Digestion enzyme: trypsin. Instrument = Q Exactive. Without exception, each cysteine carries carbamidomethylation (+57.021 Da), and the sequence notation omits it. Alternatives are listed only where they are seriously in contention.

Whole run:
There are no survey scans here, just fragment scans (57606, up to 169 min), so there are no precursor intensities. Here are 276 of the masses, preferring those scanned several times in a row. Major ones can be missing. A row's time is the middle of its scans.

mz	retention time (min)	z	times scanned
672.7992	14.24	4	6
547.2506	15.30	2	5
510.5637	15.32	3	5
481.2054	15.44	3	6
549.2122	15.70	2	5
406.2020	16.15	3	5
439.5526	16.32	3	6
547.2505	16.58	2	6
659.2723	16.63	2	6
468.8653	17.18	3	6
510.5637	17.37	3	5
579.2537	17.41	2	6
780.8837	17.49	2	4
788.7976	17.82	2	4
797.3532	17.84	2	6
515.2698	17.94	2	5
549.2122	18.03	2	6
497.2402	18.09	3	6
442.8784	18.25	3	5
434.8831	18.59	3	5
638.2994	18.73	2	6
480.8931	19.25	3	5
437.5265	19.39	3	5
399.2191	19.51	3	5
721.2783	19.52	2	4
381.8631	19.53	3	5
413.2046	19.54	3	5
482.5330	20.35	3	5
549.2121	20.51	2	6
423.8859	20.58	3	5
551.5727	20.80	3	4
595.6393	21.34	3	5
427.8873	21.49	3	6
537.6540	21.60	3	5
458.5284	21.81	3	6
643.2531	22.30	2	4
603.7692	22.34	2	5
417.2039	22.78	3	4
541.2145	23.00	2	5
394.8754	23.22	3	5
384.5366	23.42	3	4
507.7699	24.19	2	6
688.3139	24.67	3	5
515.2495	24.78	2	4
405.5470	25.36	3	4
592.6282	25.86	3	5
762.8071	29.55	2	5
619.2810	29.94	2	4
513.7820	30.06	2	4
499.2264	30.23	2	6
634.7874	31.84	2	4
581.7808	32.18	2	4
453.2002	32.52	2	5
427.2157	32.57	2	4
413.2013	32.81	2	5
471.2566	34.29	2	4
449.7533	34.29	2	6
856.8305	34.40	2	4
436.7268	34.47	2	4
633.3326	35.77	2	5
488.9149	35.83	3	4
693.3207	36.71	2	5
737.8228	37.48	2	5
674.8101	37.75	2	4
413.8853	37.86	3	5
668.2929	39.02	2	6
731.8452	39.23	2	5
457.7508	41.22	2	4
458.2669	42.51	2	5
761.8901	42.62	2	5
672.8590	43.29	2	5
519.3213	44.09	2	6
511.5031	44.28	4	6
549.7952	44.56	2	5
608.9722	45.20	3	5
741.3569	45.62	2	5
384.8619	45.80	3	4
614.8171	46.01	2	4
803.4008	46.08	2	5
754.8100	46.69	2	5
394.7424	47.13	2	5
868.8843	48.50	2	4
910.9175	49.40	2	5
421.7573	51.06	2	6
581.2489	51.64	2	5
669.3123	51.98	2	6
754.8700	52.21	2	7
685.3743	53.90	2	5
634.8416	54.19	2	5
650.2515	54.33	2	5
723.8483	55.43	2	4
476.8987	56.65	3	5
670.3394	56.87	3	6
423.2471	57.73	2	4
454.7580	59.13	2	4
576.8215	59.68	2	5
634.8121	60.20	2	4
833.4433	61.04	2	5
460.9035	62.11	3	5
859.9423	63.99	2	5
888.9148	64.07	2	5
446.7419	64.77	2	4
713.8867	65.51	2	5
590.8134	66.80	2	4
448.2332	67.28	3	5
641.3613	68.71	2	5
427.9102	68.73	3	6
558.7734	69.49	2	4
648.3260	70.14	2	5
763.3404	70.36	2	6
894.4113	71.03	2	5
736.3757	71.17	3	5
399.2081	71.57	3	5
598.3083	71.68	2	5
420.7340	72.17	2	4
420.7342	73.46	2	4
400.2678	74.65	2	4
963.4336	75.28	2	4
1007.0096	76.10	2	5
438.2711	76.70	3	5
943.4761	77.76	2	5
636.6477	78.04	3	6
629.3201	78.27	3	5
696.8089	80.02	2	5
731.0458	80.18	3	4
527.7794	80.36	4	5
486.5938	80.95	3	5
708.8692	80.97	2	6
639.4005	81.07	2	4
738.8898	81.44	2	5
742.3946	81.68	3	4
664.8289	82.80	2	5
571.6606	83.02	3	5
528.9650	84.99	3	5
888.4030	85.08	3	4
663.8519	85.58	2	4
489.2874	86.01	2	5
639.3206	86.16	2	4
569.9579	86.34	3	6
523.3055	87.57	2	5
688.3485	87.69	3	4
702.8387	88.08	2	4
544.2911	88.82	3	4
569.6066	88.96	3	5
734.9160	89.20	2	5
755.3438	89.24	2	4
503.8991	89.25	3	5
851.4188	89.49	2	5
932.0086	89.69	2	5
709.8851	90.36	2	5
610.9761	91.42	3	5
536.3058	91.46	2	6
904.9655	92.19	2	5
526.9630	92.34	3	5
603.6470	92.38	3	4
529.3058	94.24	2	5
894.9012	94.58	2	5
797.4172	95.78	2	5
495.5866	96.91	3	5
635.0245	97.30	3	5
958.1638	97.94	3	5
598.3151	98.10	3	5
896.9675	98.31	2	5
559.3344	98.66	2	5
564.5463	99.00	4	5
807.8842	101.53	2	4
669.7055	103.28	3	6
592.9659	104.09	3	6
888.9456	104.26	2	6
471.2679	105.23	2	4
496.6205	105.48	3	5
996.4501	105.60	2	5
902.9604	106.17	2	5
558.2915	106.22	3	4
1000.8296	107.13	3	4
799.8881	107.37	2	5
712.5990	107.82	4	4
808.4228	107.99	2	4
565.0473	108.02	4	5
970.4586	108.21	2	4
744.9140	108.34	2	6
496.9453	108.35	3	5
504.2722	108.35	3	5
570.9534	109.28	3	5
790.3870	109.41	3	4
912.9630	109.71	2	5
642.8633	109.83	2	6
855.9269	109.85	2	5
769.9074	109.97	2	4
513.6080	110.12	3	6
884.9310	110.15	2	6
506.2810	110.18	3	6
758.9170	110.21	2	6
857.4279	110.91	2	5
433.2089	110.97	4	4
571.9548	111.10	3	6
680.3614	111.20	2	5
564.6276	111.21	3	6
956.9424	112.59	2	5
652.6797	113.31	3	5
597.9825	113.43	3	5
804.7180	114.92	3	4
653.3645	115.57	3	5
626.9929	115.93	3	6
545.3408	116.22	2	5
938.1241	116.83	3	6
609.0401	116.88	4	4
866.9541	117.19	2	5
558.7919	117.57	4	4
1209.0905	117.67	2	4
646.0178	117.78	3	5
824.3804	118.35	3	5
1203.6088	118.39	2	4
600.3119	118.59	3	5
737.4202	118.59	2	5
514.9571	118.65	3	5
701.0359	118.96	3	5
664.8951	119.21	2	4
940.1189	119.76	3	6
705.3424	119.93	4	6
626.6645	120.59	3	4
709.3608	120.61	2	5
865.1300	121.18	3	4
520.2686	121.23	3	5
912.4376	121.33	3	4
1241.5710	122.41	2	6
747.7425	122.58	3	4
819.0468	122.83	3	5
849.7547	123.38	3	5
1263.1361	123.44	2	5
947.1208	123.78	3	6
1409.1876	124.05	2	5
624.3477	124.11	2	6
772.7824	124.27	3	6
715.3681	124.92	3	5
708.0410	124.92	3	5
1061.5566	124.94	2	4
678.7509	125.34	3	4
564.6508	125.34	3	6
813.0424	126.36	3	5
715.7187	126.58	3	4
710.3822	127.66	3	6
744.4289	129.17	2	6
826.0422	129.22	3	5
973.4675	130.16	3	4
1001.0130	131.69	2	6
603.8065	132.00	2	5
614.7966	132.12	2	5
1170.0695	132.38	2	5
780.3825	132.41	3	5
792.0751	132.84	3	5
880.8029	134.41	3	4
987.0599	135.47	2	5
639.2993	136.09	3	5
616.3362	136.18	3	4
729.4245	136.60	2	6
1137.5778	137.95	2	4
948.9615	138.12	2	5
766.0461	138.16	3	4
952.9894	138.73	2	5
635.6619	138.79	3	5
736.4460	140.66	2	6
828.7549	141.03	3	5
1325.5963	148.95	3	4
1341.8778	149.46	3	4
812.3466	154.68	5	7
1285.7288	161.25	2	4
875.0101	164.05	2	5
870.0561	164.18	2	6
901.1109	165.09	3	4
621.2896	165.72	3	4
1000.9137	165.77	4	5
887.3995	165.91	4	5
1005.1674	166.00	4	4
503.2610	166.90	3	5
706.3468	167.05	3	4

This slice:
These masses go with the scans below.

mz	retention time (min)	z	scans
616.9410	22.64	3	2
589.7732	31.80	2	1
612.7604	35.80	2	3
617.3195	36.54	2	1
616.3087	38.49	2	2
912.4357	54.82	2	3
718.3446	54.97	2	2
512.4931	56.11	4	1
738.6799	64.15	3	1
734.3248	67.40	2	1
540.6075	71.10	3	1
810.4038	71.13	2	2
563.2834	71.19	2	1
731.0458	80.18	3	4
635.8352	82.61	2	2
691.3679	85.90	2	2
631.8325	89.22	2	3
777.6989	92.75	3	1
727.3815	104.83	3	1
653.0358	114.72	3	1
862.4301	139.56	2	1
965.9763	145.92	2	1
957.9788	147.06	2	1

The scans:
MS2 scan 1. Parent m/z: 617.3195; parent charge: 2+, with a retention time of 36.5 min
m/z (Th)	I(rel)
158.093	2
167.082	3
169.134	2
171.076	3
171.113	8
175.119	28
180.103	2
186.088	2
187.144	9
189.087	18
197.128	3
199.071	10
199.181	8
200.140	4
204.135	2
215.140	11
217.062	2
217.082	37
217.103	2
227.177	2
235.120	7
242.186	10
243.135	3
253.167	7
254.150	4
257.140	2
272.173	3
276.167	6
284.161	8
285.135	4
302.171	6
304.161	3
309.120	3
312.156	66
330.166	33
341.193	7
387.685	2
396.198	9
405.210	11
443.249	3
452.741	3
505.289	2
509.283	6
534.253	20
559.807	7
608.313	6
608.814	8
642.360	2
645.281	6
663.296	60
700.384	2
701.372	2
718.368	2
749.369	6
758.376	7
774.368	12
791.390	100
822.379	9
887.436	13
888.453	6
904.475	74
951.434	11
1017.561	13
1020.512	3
Interpretation: unidentified

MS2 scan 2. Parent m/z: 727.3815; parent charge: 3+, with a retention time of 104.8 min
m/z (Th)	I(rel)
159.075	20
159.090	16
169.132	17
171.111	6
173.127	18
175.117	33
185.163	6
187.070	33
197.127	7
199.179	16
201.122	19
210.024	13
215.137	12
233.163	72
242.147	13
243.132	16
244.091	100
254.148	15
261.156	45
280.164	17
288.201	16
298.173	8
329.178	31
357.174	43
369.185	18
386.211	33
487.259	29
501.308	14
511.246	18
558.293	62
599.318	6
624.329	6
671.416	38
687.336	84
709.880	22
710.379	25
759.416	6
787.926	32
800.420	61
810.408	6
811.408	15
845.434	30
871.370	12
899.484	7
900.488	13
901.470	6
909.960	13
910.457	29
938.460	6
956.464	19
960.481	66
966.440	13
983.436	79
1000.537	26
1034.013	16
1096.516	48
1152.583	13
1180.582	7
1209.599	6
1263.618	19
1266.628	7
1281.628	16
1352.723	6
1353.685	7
Interpretation: none found

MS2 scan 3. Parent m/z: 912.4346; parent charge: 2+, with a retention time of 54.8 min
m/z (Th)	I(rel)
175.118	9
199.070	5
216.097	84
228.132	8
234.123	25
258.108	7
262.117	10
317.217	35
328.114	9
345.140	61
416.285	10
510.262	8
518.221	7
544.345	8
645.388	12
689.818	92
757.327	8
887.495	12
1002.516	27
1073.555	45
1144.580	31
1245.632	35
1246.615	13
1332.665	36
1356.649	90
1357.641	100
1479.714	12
Interpretation: SQEFSTAADNQTQVGIK
Confidence in the match: 90%
Identified fragments:
- b2-NH3, 199.070
- b2, 216.097
- internal QV, 228.132
- internal QE, 258.108
- y3, 317.217
- b3-NH3, 328.114
- b3, 345.140
- y4, 416.285
- y5, 544.345
- y6, 645.388
- y8, 887.495
- y9, 1002.516
- y10, 1073.555
- y11, 1144.580
- y12, 1245.632
- y13, 1332.665

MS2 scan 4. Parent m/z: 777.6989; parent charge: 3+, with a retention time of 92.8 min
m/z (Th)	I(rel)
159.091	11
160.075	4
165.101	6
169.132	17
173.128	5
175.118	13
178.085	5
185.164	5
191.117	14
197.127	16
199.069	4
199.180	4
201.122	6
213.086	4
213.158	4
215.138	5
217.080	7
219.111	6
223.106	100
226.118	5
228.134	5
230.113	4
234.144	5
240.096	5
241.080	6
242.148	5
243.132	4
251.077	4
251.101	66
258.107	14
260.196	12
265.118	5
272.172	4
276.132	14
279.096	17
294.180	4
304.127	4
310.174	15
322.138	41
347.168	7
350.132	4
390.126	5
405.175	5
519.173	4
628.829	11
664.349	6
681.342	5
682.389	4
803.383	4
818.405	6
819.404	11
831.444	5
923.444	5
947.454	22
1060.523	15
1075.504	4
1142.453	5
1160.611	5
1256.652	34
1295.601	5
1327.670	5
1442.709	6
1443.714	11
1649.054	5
Interpretation: not identified

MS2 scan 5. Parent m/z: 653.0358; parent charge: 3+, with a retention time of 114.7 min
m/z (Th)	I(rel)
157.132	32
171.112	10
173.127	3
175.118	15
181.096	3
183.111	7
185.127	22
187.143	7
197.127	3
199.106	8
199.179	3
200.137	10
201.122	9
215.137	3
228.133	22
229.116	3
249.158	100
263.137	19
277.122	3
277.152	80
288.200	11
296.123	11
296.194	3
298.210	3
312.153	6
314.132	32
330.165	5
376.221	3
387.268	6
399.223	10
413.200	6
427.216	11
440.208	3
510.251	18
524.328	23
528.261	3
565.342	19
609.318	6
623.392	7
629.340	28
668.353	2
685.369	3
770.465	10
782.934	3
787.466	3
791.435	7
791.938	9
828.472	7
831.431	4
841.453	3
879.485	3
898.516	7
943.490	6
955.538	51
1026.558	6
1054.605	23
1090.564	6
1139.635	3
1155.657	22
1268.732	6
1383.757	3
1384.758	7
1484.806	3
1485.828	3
Interpretation: YLVPTDLTVGQFVHVIR
Confidence in the match: 99%
Identified fragments:
- internal PT-CO, 171.112
- internal TV-CO, 173.127
- y1, 175.118
- internal PT-H2O, 181.096
- internal TV-H2O, 183.111
- internal LT-CO, 187.143
- internal VP, 197.127
- internal PT, 199.106
- internal TV, 201.122
- internal LT, 215.137
- internal DL, 229.116
- a2, 249.158
- b2, 277.152
- y2, 288.200
- internal PTD-H2O, 296.123
- internal TDL-H2O, 312.153
- internal PTD, 314.132
- internal TDL, 330.165
- b3, 376.221
- y3, 387.268
- internal VPTD, 413.200
- internal PTDL, 427.216
- y4, 524.328
- internal PTDLT, 528.261
- y5, 623.392
- y6, 770.465
- y14 2+, 791.435
- y14 2+ isotope, 791.938
- y7, 898.516
- y8, 955.538
- y9, 1054.605
- y10, 1155.657
- y11, 1268.732
- y12, 1383.757
- y13, 1484.806

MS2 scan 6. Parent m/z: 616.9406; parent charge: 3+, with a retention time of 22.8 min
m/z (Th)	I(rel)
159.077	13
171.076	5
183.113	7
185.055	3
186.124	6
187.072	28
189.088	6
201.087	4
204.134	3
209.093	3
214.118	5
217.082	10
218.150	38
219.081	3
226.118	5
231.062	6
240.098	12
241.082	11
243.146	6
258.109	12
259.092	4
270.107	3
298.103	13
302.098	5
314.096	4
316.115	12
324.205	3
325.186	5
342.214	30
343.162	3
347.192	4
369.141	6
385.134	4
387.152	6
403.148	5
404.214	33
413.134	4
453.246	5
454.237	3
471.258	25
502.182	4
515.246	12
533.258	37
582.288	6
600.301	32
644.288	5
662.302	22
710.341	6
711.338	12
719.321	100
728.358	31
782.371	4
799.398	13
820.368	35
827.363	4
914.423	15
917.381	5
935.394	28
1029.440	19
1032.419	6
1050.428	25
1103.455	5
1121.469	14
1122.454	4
Interpretation: EAGDDQAARSEGEGVDSR
Confidence in the match: 70%
Identified fragments:
- y3 2+, 189.088
- b2, 201.087
- b3-H2O, 240.098
- b3, 258.109
- y5-H2O, 515.246
- y5, 533.258
- y6-H2O, 644.288
- y6, 662.302
- y7, 719.321
- y9-H2O, 917.381
- y9, 935.394

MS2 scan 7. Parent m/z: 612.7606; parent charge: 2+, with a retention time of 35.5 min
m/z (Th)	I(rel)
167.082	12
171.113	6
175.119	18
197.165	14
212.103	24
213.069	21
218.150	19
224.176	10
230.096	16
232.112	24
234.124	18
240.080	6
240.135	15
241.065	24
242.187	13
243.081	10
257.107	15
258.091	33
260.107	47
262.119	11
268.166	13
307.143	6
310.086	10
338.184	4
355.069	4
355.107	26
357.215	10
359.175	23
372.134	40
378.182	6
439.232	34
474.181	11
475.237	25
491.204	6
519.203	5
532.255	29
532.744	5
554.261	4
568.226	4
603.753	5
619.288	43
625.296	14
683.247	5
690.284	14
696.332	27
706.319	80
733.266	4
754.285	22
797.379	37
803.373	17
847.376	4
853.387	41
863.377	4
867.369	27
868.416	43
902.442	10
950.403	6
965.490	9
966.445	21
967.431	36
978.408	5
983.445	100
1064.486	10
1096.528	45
Interpretation: CPNFSSGPCAK
Confidence in the match: 99%
Identified fragments:
- y2, 218.150
- a2, 230.096
- b2-H2O, 240.080
- b2, 258.091
- b3-NH3, 355.107
- b3, 372.134
- y3, 378.182
- y4, 475.237
- a4, 491.204
- b4, 519.203
- y5, 532.255
- y10 2+, 532.744
- prec-H2O 2+, 603.753
- y6, 619.288
- y7, 706.319
- b7-NH3, 733.266
- y8, 853.387
- y9-NH3, 950.403
- y9, 967.431
- y10, 1064.486

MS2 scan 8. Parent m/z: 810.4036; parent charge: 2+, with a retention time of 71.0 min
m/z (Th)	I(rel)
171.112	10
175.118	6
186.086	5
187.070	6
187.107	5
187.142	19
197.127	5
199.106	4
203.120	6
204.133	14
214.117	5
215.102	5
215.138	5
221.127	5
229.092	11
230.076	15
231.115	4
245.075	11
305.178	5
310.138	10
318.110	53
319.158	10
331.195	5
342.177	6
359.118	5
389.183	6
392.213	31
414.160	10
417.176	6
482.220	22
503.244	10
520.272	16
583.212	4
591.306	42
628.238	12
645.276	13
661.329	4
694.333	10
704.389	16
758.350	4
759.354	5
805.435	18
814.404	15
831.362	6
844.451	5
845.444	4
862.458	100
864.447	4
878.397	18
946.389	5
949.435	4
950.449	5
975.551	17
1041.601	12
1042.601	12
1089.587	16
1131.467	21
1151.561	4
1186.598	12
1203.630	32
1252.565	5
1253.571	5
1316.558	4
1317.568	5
Interpretation: ADMVNNLGTIAQSGTK
Confidence in the match: 98%
Identified fragments:
- internal LG, 171.112
- b2, 187.070
- internal TI-CO, 187.142
- internal TI-H2O, 197.127
- internal MV-CO, 203.120
- internal VN, 214.117
- internal TI, 215.138
- internal NN, 229.092
- internal MV, 231.115
- y3, 305.178
- b3, 318.110
- internal NNL, 342.177
- a4, 389.183
- y4, 392.213
- b4, 417.176
- y5-NH3, 503.244
- y5, 520.272
- y6, 591.306
- b6-NH3, 628.238
- y7, 704.389
- b7, 758.350
- y8, 805.435
- y9-H2O, 844.451
- y9-NH3, 845.444
- y9, 862.458
- y10, 975.551
- y11, 1089.587
- y12-NH3, 1186.598
- y12, 1203.630

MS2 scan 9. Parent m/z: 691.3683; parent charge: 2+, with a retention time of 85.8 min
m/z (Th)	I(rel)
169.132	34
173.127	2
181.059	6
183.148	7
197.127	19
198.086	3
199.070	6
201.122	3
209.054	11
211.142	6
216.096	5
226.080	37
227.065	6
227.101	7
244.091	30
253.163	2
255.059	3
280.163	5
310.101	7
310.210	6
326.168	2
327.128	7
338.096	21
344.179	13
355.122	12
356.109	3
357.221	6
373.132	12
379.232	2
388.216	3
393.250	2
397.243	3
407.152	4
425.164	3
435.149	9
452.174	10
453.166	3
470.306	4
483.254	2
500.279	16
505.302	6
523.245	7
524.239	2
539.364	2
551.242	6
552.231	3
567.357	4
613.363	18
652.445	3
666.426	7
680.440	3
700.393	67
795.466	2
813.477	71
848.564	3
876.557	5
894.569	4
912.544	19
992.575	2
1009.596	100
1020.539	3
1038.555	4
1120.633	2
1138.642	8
Interpretation: ENEPVLSLRPID
Confidence in the match: 99%
Identified fragments:
- internal PV-CO, 169.132
- internal LS-CO, 173.127
- internal PI-CO, 183.148
- internal PV, 197.127
- internal LS, 201.122
- internal PI, 211.142
- a2, 216.096
- b2-H2O, 226.080
- b2-NH3, 227.065
- internal EP, 227.101
- b2, 244.091
- internal PVL, 310.210
- y3-H2O, 326.168
- y3, 344.179
- b3-H2O, 355.122
- b3-NH3, 356.109
- internal SLR, 357.221
- b3, 373.132
- internal PVLS, 397.243
- b4-H2O, 452.174
- internal LSLR, 470.306
- y4-NH3, 483.254
- y4, 500.279
- y9 2+, 505.302
- b5-H2O, 551.242
- b5-NH3, 552.231
- y5, 613.363
- internal PVLSLR, 666.426
- y6, 700.393
- y7-H2O, 795.466
- y7, 813.477
- y8, 912.544
- y9-NH3, 992.575
- y9, 1009.596
- b9-H2O, 1020.539
- b9, 1038.555
- y10-H2O, 1120.633
- y10, 1138.642

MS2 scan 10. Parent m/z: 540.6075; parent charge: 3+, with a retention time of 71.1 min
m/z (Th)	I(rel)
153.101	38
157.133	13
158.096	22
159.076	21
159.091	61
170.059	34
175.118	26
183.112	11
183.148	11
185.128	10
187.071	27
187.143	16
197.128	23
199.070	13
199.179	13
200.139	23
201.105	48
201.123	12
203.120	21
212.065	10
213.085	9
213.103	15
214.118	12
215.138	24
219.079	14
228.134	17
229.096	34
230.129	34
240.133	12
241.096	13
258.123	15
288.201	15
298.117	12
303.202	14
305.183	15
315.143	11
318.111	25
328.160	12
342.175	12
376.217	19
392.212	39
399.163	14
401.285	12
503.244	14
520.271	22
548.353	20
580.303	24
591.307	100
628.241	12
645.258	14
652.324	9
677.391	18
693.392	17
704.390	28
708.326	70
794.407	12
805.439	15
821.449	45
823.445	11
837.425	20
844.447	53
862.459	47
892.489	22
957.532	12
The same neutral mass as scan 8, in a different charge state and at about the same time. The peaks in common include that scan's b3, y3, y4, y5, y6, y7, y8 and y9.
Interpretation: ADMVNNLGTIAQSGTK
Confidence in the match: 99%
Identified fragments:
- a2, 159.076
- b2, 187.071
- y3, 305.183
- b3, 318.111
- internal VNN, 328.160
- internal NNL, 342.175
- y4, 392.212
- y5-NH3, 503.244
- y5, 520.271
- y6, 591.307
- b6-NH3, 628.241
- b6, 645.258
- y7, 704.390
- y8, 805.439
- y9-H2O, 844.447
- y9, 862.459
- y10-H2O, 957.532

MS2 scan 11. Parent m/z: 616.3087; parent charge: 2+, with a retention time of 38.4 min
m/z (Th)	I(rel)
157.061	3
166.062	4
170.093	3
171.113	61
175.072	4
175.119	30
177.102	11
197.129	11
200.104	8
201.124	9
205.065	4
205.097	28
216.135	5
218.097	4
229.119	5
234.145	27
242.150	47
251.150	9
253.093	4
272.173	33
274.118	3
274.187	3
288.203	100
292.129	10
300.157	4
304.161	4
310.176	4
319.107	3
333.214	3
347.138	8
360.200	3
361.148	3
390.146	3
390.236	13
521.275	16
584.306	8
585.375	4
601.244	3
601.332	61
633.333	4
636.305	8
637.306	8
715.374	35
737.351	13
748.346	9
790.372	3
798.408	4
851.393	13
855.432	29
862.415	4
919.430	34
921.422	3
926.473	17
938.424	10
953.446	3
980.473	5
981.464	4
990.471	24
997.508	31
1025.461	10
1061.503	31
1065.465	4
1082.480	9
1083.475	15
Interpretation: unidentified

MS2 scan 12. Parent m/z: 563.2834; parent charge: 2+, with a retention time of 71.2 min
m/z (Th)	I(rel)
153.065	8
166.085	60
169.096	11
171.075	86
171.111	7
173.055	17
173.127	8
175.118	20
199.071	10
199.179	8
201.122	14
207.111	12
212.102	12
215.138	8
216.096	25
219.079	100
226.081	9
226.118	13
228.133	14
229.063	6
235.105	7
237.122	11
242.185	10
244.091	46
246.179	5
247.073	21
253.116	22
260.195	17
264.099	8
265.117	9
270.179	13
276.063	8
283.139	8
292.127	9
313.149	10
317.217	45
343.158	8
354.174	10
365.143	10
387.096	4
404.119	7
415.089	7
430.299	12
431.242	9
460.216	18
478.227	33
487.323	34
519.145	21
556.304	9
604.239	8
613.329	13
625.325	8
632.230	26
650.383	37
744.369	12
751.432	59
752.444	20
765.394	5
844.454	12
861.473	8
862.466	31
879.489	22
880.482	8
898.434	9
Interpretation: DMQTYGIGLK
Confidence in the match: 99%
Identified fragments:
- a2, 219.079
- internal GIG, 228.133
- b2-H2O, 229.063
- y2-H2O, 242.185
- b2, 247.073
- y2, 260.195
- y3, 317.217
- y4, 430.299
- y8-H2O 2+, 431.242
- y5, 487.323
- y6, 650.383
- y7, 751.432
- y8-H2O, 861.473
- y8-NH3, 862.466
- y8, 879.489

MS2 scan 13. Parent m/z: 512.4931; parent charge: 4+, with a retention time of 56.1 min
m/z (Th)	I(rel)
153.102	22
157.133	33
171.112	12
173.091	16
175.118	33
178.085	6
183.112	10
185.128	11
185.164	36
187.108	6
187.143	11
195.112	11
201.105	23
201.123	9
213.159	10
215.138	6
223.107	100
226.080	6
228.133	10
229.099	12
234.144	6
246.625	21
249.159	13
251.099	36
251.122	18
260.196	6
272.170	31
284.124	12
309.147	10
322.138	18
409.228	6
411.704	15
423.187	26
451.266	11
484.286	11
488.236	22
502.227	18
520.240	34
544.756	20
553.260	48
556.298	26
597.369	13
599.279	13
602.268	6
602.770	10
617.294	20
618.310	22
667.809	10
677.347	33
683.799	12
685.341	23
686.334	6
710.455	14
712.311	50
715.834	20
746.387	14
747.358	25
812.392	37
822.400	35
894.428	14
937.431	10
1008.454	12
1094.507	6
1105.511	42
Interpretation: SYATPPPPMPADHEFHPR
Confidence in the match: 99%
Identified fragments:
- internal AT, 173.091
- y1, 175.118
- internal PP, 195.112
- internal PM-CO, 201.105
- a2, 223.107
- internal PM, 229.099
- b2, 251.099
- y2, 272.170
- internal PAD, 284.124
- b3, 322.138
- y3, 409.228
- y6 2+, 411.704
- b4, 423.187
- b5-H2O, 502.227
- b5, 520.240
- y9 2+, 553.260
- y4, 556.298
- b6-H2O, 599.279
- b6, 617.294
- y5, 685.341
- y12 2+, 715.834
- y6, 822.400
- y7, 937.431
- y8, 1008.454
- y9, 1105.511

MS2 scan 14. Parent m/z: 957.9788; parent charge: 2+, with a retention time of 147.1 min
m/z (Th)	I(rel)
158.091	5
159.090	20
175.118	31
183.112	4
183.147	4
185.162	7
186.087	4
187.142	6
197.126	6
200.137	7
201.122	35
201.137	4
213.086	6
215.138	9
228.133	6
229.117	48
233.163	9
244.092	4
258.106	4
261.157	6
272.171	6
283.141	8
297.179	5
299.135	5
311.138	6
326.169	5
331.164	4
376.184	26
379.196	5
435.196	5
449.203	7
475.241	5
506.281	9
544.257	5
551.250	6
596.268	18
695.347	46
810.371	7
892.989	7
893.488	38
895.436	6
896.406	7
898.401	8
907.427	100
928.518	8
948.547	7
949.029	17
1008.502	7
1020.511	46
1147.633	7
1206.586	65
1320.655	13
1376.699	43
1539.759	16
Interpretation: DLFYGLWIPDLFMER
Confidence in the match: 99%
Identified fragments:
- y1-NH3, 158.091
- imm. W, 159.090
- y1, 175.118
- a2, 201.122
- internal PD, 213.086
- b2, 229.117
- internal LF-CO, 233.163
- internal LF, 261.157
- internal FY-CO, 283.141
- internal FY, 311.138
- internal IPD, 326.169
- b3, 376.184
- y3, 435.196
- b5, 596.268
- y5, 695.347
- y6, 810.371
- b7, 895.436
- y7, 907.427
- b8, 1008.502
- y8, 1020.511
- y9, 1206.586
- y11, 1376.699
- y12, 1539.759

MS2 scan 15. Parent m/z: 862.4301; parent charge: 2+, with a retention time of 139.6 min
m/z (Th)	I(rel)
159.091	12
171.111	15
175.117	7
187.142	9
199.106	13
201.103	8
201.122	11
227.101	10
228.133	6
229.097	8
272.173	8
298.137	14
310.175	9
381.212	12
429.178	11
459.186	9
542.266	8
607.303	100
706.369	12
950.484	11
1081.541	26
Interpretation: TPMEALMIMVPEAYK
Confidence in the match: 99%
Identified fragments:
- a2, 171.111
- b2, 199.106
- internal PM-CO, 201.103
- internal PE, 227.101
- internal PM, 229.097
- internal PEA, 298.137
- y2, 310.175
- y3, 381.212
- internal PMEA, 429.178
- b4, 459.186
- y5, 607.303
- y6, 706.369
- y8, 950.484
- y9, 1081.541

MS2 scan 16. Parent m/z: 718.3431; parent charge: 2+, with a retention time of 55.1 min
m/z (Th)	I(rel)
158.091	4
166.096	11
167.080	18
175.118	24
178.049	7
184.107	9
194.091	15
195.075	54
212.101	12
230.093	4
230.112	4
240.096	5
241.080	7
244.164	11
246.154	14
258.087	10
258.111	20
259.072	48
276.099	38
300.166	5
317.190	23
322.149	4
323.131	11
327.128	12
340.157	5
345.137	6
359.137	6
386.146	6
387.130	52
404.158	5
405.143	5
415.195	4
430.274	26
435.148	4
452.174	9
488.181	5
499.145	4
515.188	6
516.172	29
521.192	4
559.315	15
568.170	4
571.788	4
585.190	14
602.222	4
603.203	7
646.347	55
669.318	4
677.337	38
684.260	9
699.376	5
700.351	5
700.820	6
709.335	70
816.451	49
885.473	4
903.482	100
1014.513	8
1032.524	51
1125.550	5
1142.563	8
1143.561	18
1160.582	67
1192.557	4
Interpretation: QM[+15.9949]QESVASELAAR
Confidence in the match: 99%
Identified fragments:
- y1-NH3, 158.091
- y1, 175.118
- b2-CH4SO, 212.101
- y2, 246.154
- b2-H2O, 258.087
- b2-NH3, 259.072
- b2, 276.099
- y3-NH3, 300.166
- y3, 317.190
- internal QES-H2O, 327.128
- b3-CH4SO, 340.157
- internal QES, 345.137
- b3-H2O, 386.146
- b3-NH3, 387.130
- b3, 404.158
- internal M[+15.9949]QE, 405.143
- y4, 430.274
- b4-H2O, 515.188
- b4-NH3, 516.172
- y5, 559.315
- y11-H2O 2+, 571.788
- b5-H2O, 602.222
- b5-NH3, 603.203
- y6, 646.347
- y7-H2O, 699.376
- y7-NH3, 700.351
- prec-H2O 2+, 709.335
- y8, 816.451
- y9-H2O, 885.473
- y9, 903.482
- y10-H2O, 1014.513
- y10, 1032.524
- y11-H2O, 1142.563
- y11-NH3, 1143.561
- y11, 1160.582

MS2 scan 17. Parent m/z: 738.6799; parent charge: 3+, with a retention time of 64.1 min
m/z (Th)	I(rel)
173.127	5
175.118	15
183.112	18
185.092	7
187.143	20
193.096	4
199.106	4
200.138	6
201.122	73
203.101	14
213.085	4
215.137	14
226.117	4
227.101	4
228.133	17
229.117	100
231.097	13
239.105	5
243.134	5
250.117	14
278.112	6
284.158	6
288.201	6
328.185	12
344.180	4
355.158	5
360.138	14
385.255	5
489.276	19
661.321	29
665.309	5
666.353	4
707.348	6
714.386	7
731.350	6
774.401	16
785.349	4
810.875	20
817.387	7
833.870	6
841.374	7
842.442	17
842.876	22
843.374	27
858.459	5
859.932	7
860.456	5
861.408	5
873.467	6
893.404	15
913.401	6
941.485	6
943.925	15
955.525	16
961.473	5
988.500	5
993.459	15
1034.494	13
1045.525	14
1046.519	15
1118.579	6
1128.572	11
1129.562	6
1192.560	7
Interpretation: VEVMTPEDHMGDVIGDLNSR
Confidence in the match: 90%
Identified fragments:
- y1, 175.118
- internal TP, 199.106
- internal LN-CO, 200.138
- a2, 201.122
- internal PE, 227.101
- internal LN, 228.133
- b2, 229.117
- b3, 328.185
- y4, 489.276
- y6, 661.321
- y7, 774.401
- y8, 873.467
- y17 2+, 943.925
- y9, 988.500
- y18 2+, 993.459
- y10, 1045.525

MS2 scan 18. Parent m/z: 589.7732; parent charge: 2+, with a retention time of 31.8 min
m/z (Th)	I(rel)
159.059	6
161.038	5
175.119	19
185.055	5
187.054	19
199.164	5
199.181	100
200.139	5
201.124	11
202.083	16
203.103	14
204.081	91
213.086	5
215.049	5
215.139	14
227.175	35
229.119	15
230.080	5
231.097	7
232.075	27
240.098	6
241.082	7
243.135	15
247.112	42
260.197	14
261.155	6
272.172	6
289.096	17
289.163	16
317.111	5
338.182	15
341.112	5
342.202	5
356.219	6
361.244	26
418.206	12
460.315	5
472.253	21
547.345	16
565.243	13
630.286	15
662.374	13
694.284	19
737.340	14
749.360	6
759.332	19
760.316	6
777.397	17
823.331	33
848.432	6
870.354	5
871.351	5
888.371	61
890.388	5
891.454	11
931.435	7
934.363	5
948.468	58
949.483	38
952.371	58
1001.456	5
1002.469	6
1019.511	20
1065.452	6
Interpretation: LLEEEM[+15.9949]ENR
Confidence in the match: 99%
Identified fragments:
- y1, 175.119
- a2, 199.181
- b2, 227.175
- y2, 289.163
- b3, 356.219
- y3, 418.206
- y4, 565.243
- y5-CH4SO, 630.286
- y5, 694.284
- y6-CH4SO, 759.332
- y6, 823.331
- y7-CH4SO, 888.371
- b7, 890.388
- y7-H2O, 934.363
- y7, 952.371
- y8-CH4SO, 1001.456
- y8, 1065.452

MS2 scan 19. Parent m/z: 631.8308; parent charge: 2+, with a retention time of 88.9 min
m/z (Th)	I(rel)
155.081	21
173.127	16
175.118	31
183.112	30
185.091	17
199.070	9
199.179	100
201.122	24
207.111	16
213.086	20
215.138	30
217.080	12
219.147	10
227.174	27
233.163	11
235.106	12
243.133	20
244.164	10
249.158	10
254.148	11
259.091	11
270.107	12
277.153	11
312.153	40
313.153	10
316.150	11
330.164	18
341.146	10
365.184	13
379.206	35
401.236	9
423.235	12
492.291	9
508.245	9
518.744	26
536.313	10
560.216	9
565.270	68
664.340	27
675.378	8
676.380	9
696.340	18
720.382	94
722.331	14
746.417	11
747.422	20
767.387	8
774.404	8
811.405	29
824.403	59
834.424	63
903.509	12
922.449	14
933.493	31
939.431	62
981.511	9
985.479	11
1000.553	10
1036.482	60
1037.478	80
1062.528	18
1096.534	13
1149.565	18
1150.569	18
Interpretation: LLPDGACLFTR
Confidence in the match: 99%
Identified fragments:
- y1, 175.118
- a2, 199.179
- b2, 227.174
- internal PDG, 270.107
- internal PDGA, 341.146
- y3, 423.235
- y9 2+, 518.744
- y4, 536.313
- y5, 696.340
- y6, 767.387
- y7, 824.403
- y8, 939.431
- y9, 1036.482
- y10, 1149.565
- y10 isotope, 1150.569

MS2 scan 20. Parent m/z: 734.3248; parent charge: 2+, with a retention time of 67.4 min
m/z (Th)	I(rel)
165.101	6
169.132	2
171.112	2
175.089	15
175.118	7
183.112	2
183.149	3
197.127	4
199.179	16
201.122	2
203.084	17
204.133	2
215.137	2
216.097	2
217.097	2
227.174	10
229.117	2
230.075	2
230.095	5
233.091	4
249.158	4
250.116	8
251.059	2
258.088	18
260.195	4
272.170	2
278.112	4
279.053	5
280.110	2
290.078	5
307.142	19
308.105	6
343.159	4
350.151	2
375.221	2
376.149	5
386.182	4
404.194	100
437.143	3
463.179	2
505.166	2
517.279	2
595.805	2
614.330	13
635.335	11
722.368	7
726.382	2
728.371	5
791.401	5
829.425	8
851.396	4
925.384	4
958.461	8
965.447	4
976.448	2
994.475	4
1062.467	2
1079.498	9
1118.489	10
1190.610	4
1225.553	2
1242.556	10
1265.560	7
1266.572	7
Interpretation: AMFCETNPIPCK
Confidence in the match: 99%
Identified fragments:
- a2, 175.089
- b2, 203.084
- internal TN, 216.097
- internal PC-CO, 230.095
- internal PC, 258.088
- internal FC-CO, 280.110
- internal CE, 290.078
- y2, 307.142
- internal FC, 308.105
- b3, 350.151
- y3-H2O, 386.182
- y3, 404.194
- internal FCE, 437.143
- internal CETN, 505.166
- y4, 517.279
- y5, 614.330
- y6, 728.371
- y7, 829.425
- y8, 958.461
- y9, 1118.489
- y10, 1265.560
- y10 isotope, 1266.572

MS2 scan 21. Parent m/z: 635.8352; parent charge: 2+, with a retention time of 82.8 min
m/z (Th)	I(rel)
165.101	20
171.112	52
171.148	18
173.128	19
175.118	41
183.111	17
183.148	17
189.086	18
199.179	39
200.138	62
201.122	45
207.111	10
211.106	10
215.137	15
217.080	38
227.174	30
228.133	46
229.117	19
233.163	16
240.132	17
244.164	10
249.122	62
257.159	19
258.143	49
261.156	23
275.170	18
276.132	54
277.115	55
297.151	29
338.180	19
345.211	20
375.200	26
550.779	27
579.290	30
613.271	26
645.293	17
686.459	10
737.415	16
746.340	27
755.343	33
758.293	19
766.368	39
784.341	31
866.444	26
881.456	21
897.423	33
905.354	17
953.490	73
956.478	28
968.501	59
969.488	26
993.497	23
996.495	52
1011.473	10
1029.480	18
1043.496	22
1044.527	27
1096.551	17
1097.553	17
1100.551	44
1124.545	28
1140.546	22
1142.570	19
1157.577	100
Interpretation: IGFSEVELVQK and a sodium ion in place of a proton (+21.982 Da), position not fixed by the fragments
Confidence in the match: 90%
Identified fragments:
- b2, 171.112
- y2-H2O, 257.159
- y2-NH3, 258.143
- y2, 275.170
- y9 2+, 550.779
- y10 2+, 579.290
- y6, 737.415
- b7, 784.341
- y7, 866.444
- b8, 897.423
- y8, 953.490
- a9, 968.501
- b9, 996.495
- a10, 1096.551
- a10 isotope, 1097.553
- y9, 1100.551
- b10, 1124.545
- y10-NH3, 1140.546
- y10, 1157.577

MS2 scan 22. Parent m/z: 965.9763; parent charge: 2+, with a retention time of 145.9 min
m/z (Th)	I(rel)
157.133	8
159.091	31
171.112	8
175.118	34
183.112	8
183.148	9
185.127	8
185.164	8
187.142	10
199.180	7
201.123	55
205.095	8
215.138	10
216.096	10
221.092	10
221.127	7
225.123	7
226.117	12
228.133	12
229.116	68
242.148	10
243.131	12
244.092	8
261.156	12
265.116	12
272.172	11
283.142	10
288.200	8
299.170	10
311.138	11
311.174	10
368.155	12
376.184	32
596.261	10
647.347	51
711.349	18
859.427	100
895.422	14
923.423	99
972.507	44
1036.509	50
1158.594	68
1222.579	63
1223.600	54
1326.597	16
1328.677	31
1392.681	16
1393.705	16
Compared with scan 14, this peptide measures about 16.00 Da heavier. Shared peaks include that scan's b2, b3, b5, b7 and y1. Shifted by that mass: that scan's y5 to 711.349, y7 to 923.423, y8 to 1036.509, y9 to 1222.579, y11 to 1392.681.
Interpretation: DLFYGLWIPDLFM[+15.9949]ER
Confidence in the match: 99%
Identified fragments:
- imm. W, 159.091
- internal GL, 171.112
- y1, 175.118
- a2, 201.123
- internal YG, 221.092
- b2, 229.116
- internal LF, 261.156
- internal FY-CO, 283.142
- internal FY, 311.138
- internal FYG, 368.155
- b3, 376.184
- b5, 596.261
- y5-CH4SO, 647.347
- y5, 711.349
- y7-CH4SO, 859.427
- b7, 895.422
- y7, 923.423
- y8-CH4SO, 972.507
- y8, 1036.509
- y9, 1222.579
- y11, 1392.681

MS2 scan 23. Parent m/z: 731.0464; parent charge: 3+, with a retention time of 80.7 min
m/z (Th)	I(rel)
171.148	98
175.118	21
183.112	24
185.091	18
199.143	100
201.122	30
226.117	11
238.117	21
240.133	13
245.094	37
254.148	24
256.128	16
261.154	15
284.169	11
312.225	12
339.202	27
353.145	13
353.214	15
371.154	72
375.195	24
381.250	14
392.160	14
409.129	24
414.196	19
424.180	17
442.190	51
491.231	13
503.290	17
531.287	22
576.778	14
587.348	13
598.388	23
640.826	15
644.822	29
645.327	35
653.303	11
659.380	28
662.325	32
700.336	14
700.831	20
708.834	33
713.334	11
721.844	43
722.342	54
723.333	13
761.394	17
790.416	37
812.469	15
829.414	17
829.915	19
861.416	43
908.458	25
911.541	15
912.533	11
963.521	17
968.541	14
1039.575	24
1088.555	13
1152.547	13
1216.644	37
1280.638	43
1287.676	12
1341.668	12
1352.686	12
Interpretation: no confident match

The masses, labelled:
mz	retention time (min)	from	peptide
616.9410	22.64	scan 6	EAGDDQAARSEGEGVDSR (uncertain)
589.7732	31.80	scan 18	LLEEEM[+15.9949]ENR
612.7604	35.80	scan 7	CPNFSSGPCAK
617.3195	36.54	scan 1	no label
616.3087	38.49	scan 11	no label
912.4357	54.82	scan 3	SQEFSTAADNQTQVGIK
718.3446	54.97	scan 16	QM[+15.9949]QESVASELAAR
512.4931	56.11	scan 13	SYATPPPPMPADHEFHPR
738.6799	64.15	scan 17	VEVMTPEDHMGDVIGDLNSR
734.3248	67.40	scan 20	AMFCETNPIPCK
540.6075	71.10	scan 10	ADMVNNLGTIAQSGTK
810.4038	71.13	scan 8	ADMVNNLGTIAQSGTK
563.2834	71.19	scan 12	DMQTYGIGLK
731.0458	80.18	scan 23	no label
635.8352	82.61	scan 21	IGFSEVELVQK, carrying a sodium ion in place of a proton (+21.982 Da) at an undetermined site
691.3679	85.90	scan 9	ENEPVLSLRPID
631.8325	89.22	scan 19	LLPDGACLFTR
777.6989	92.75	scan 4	no label
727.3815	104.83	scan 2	no label
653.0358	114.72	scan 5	YLVPTDLTVGQFVHVIR
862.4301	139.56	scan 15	TPMEALMIMVPEAYK
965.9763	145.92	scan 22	DLFYGLWIPDLFM[+15.9949]ER
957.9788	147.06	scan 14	DLFYGLWIPDLFMER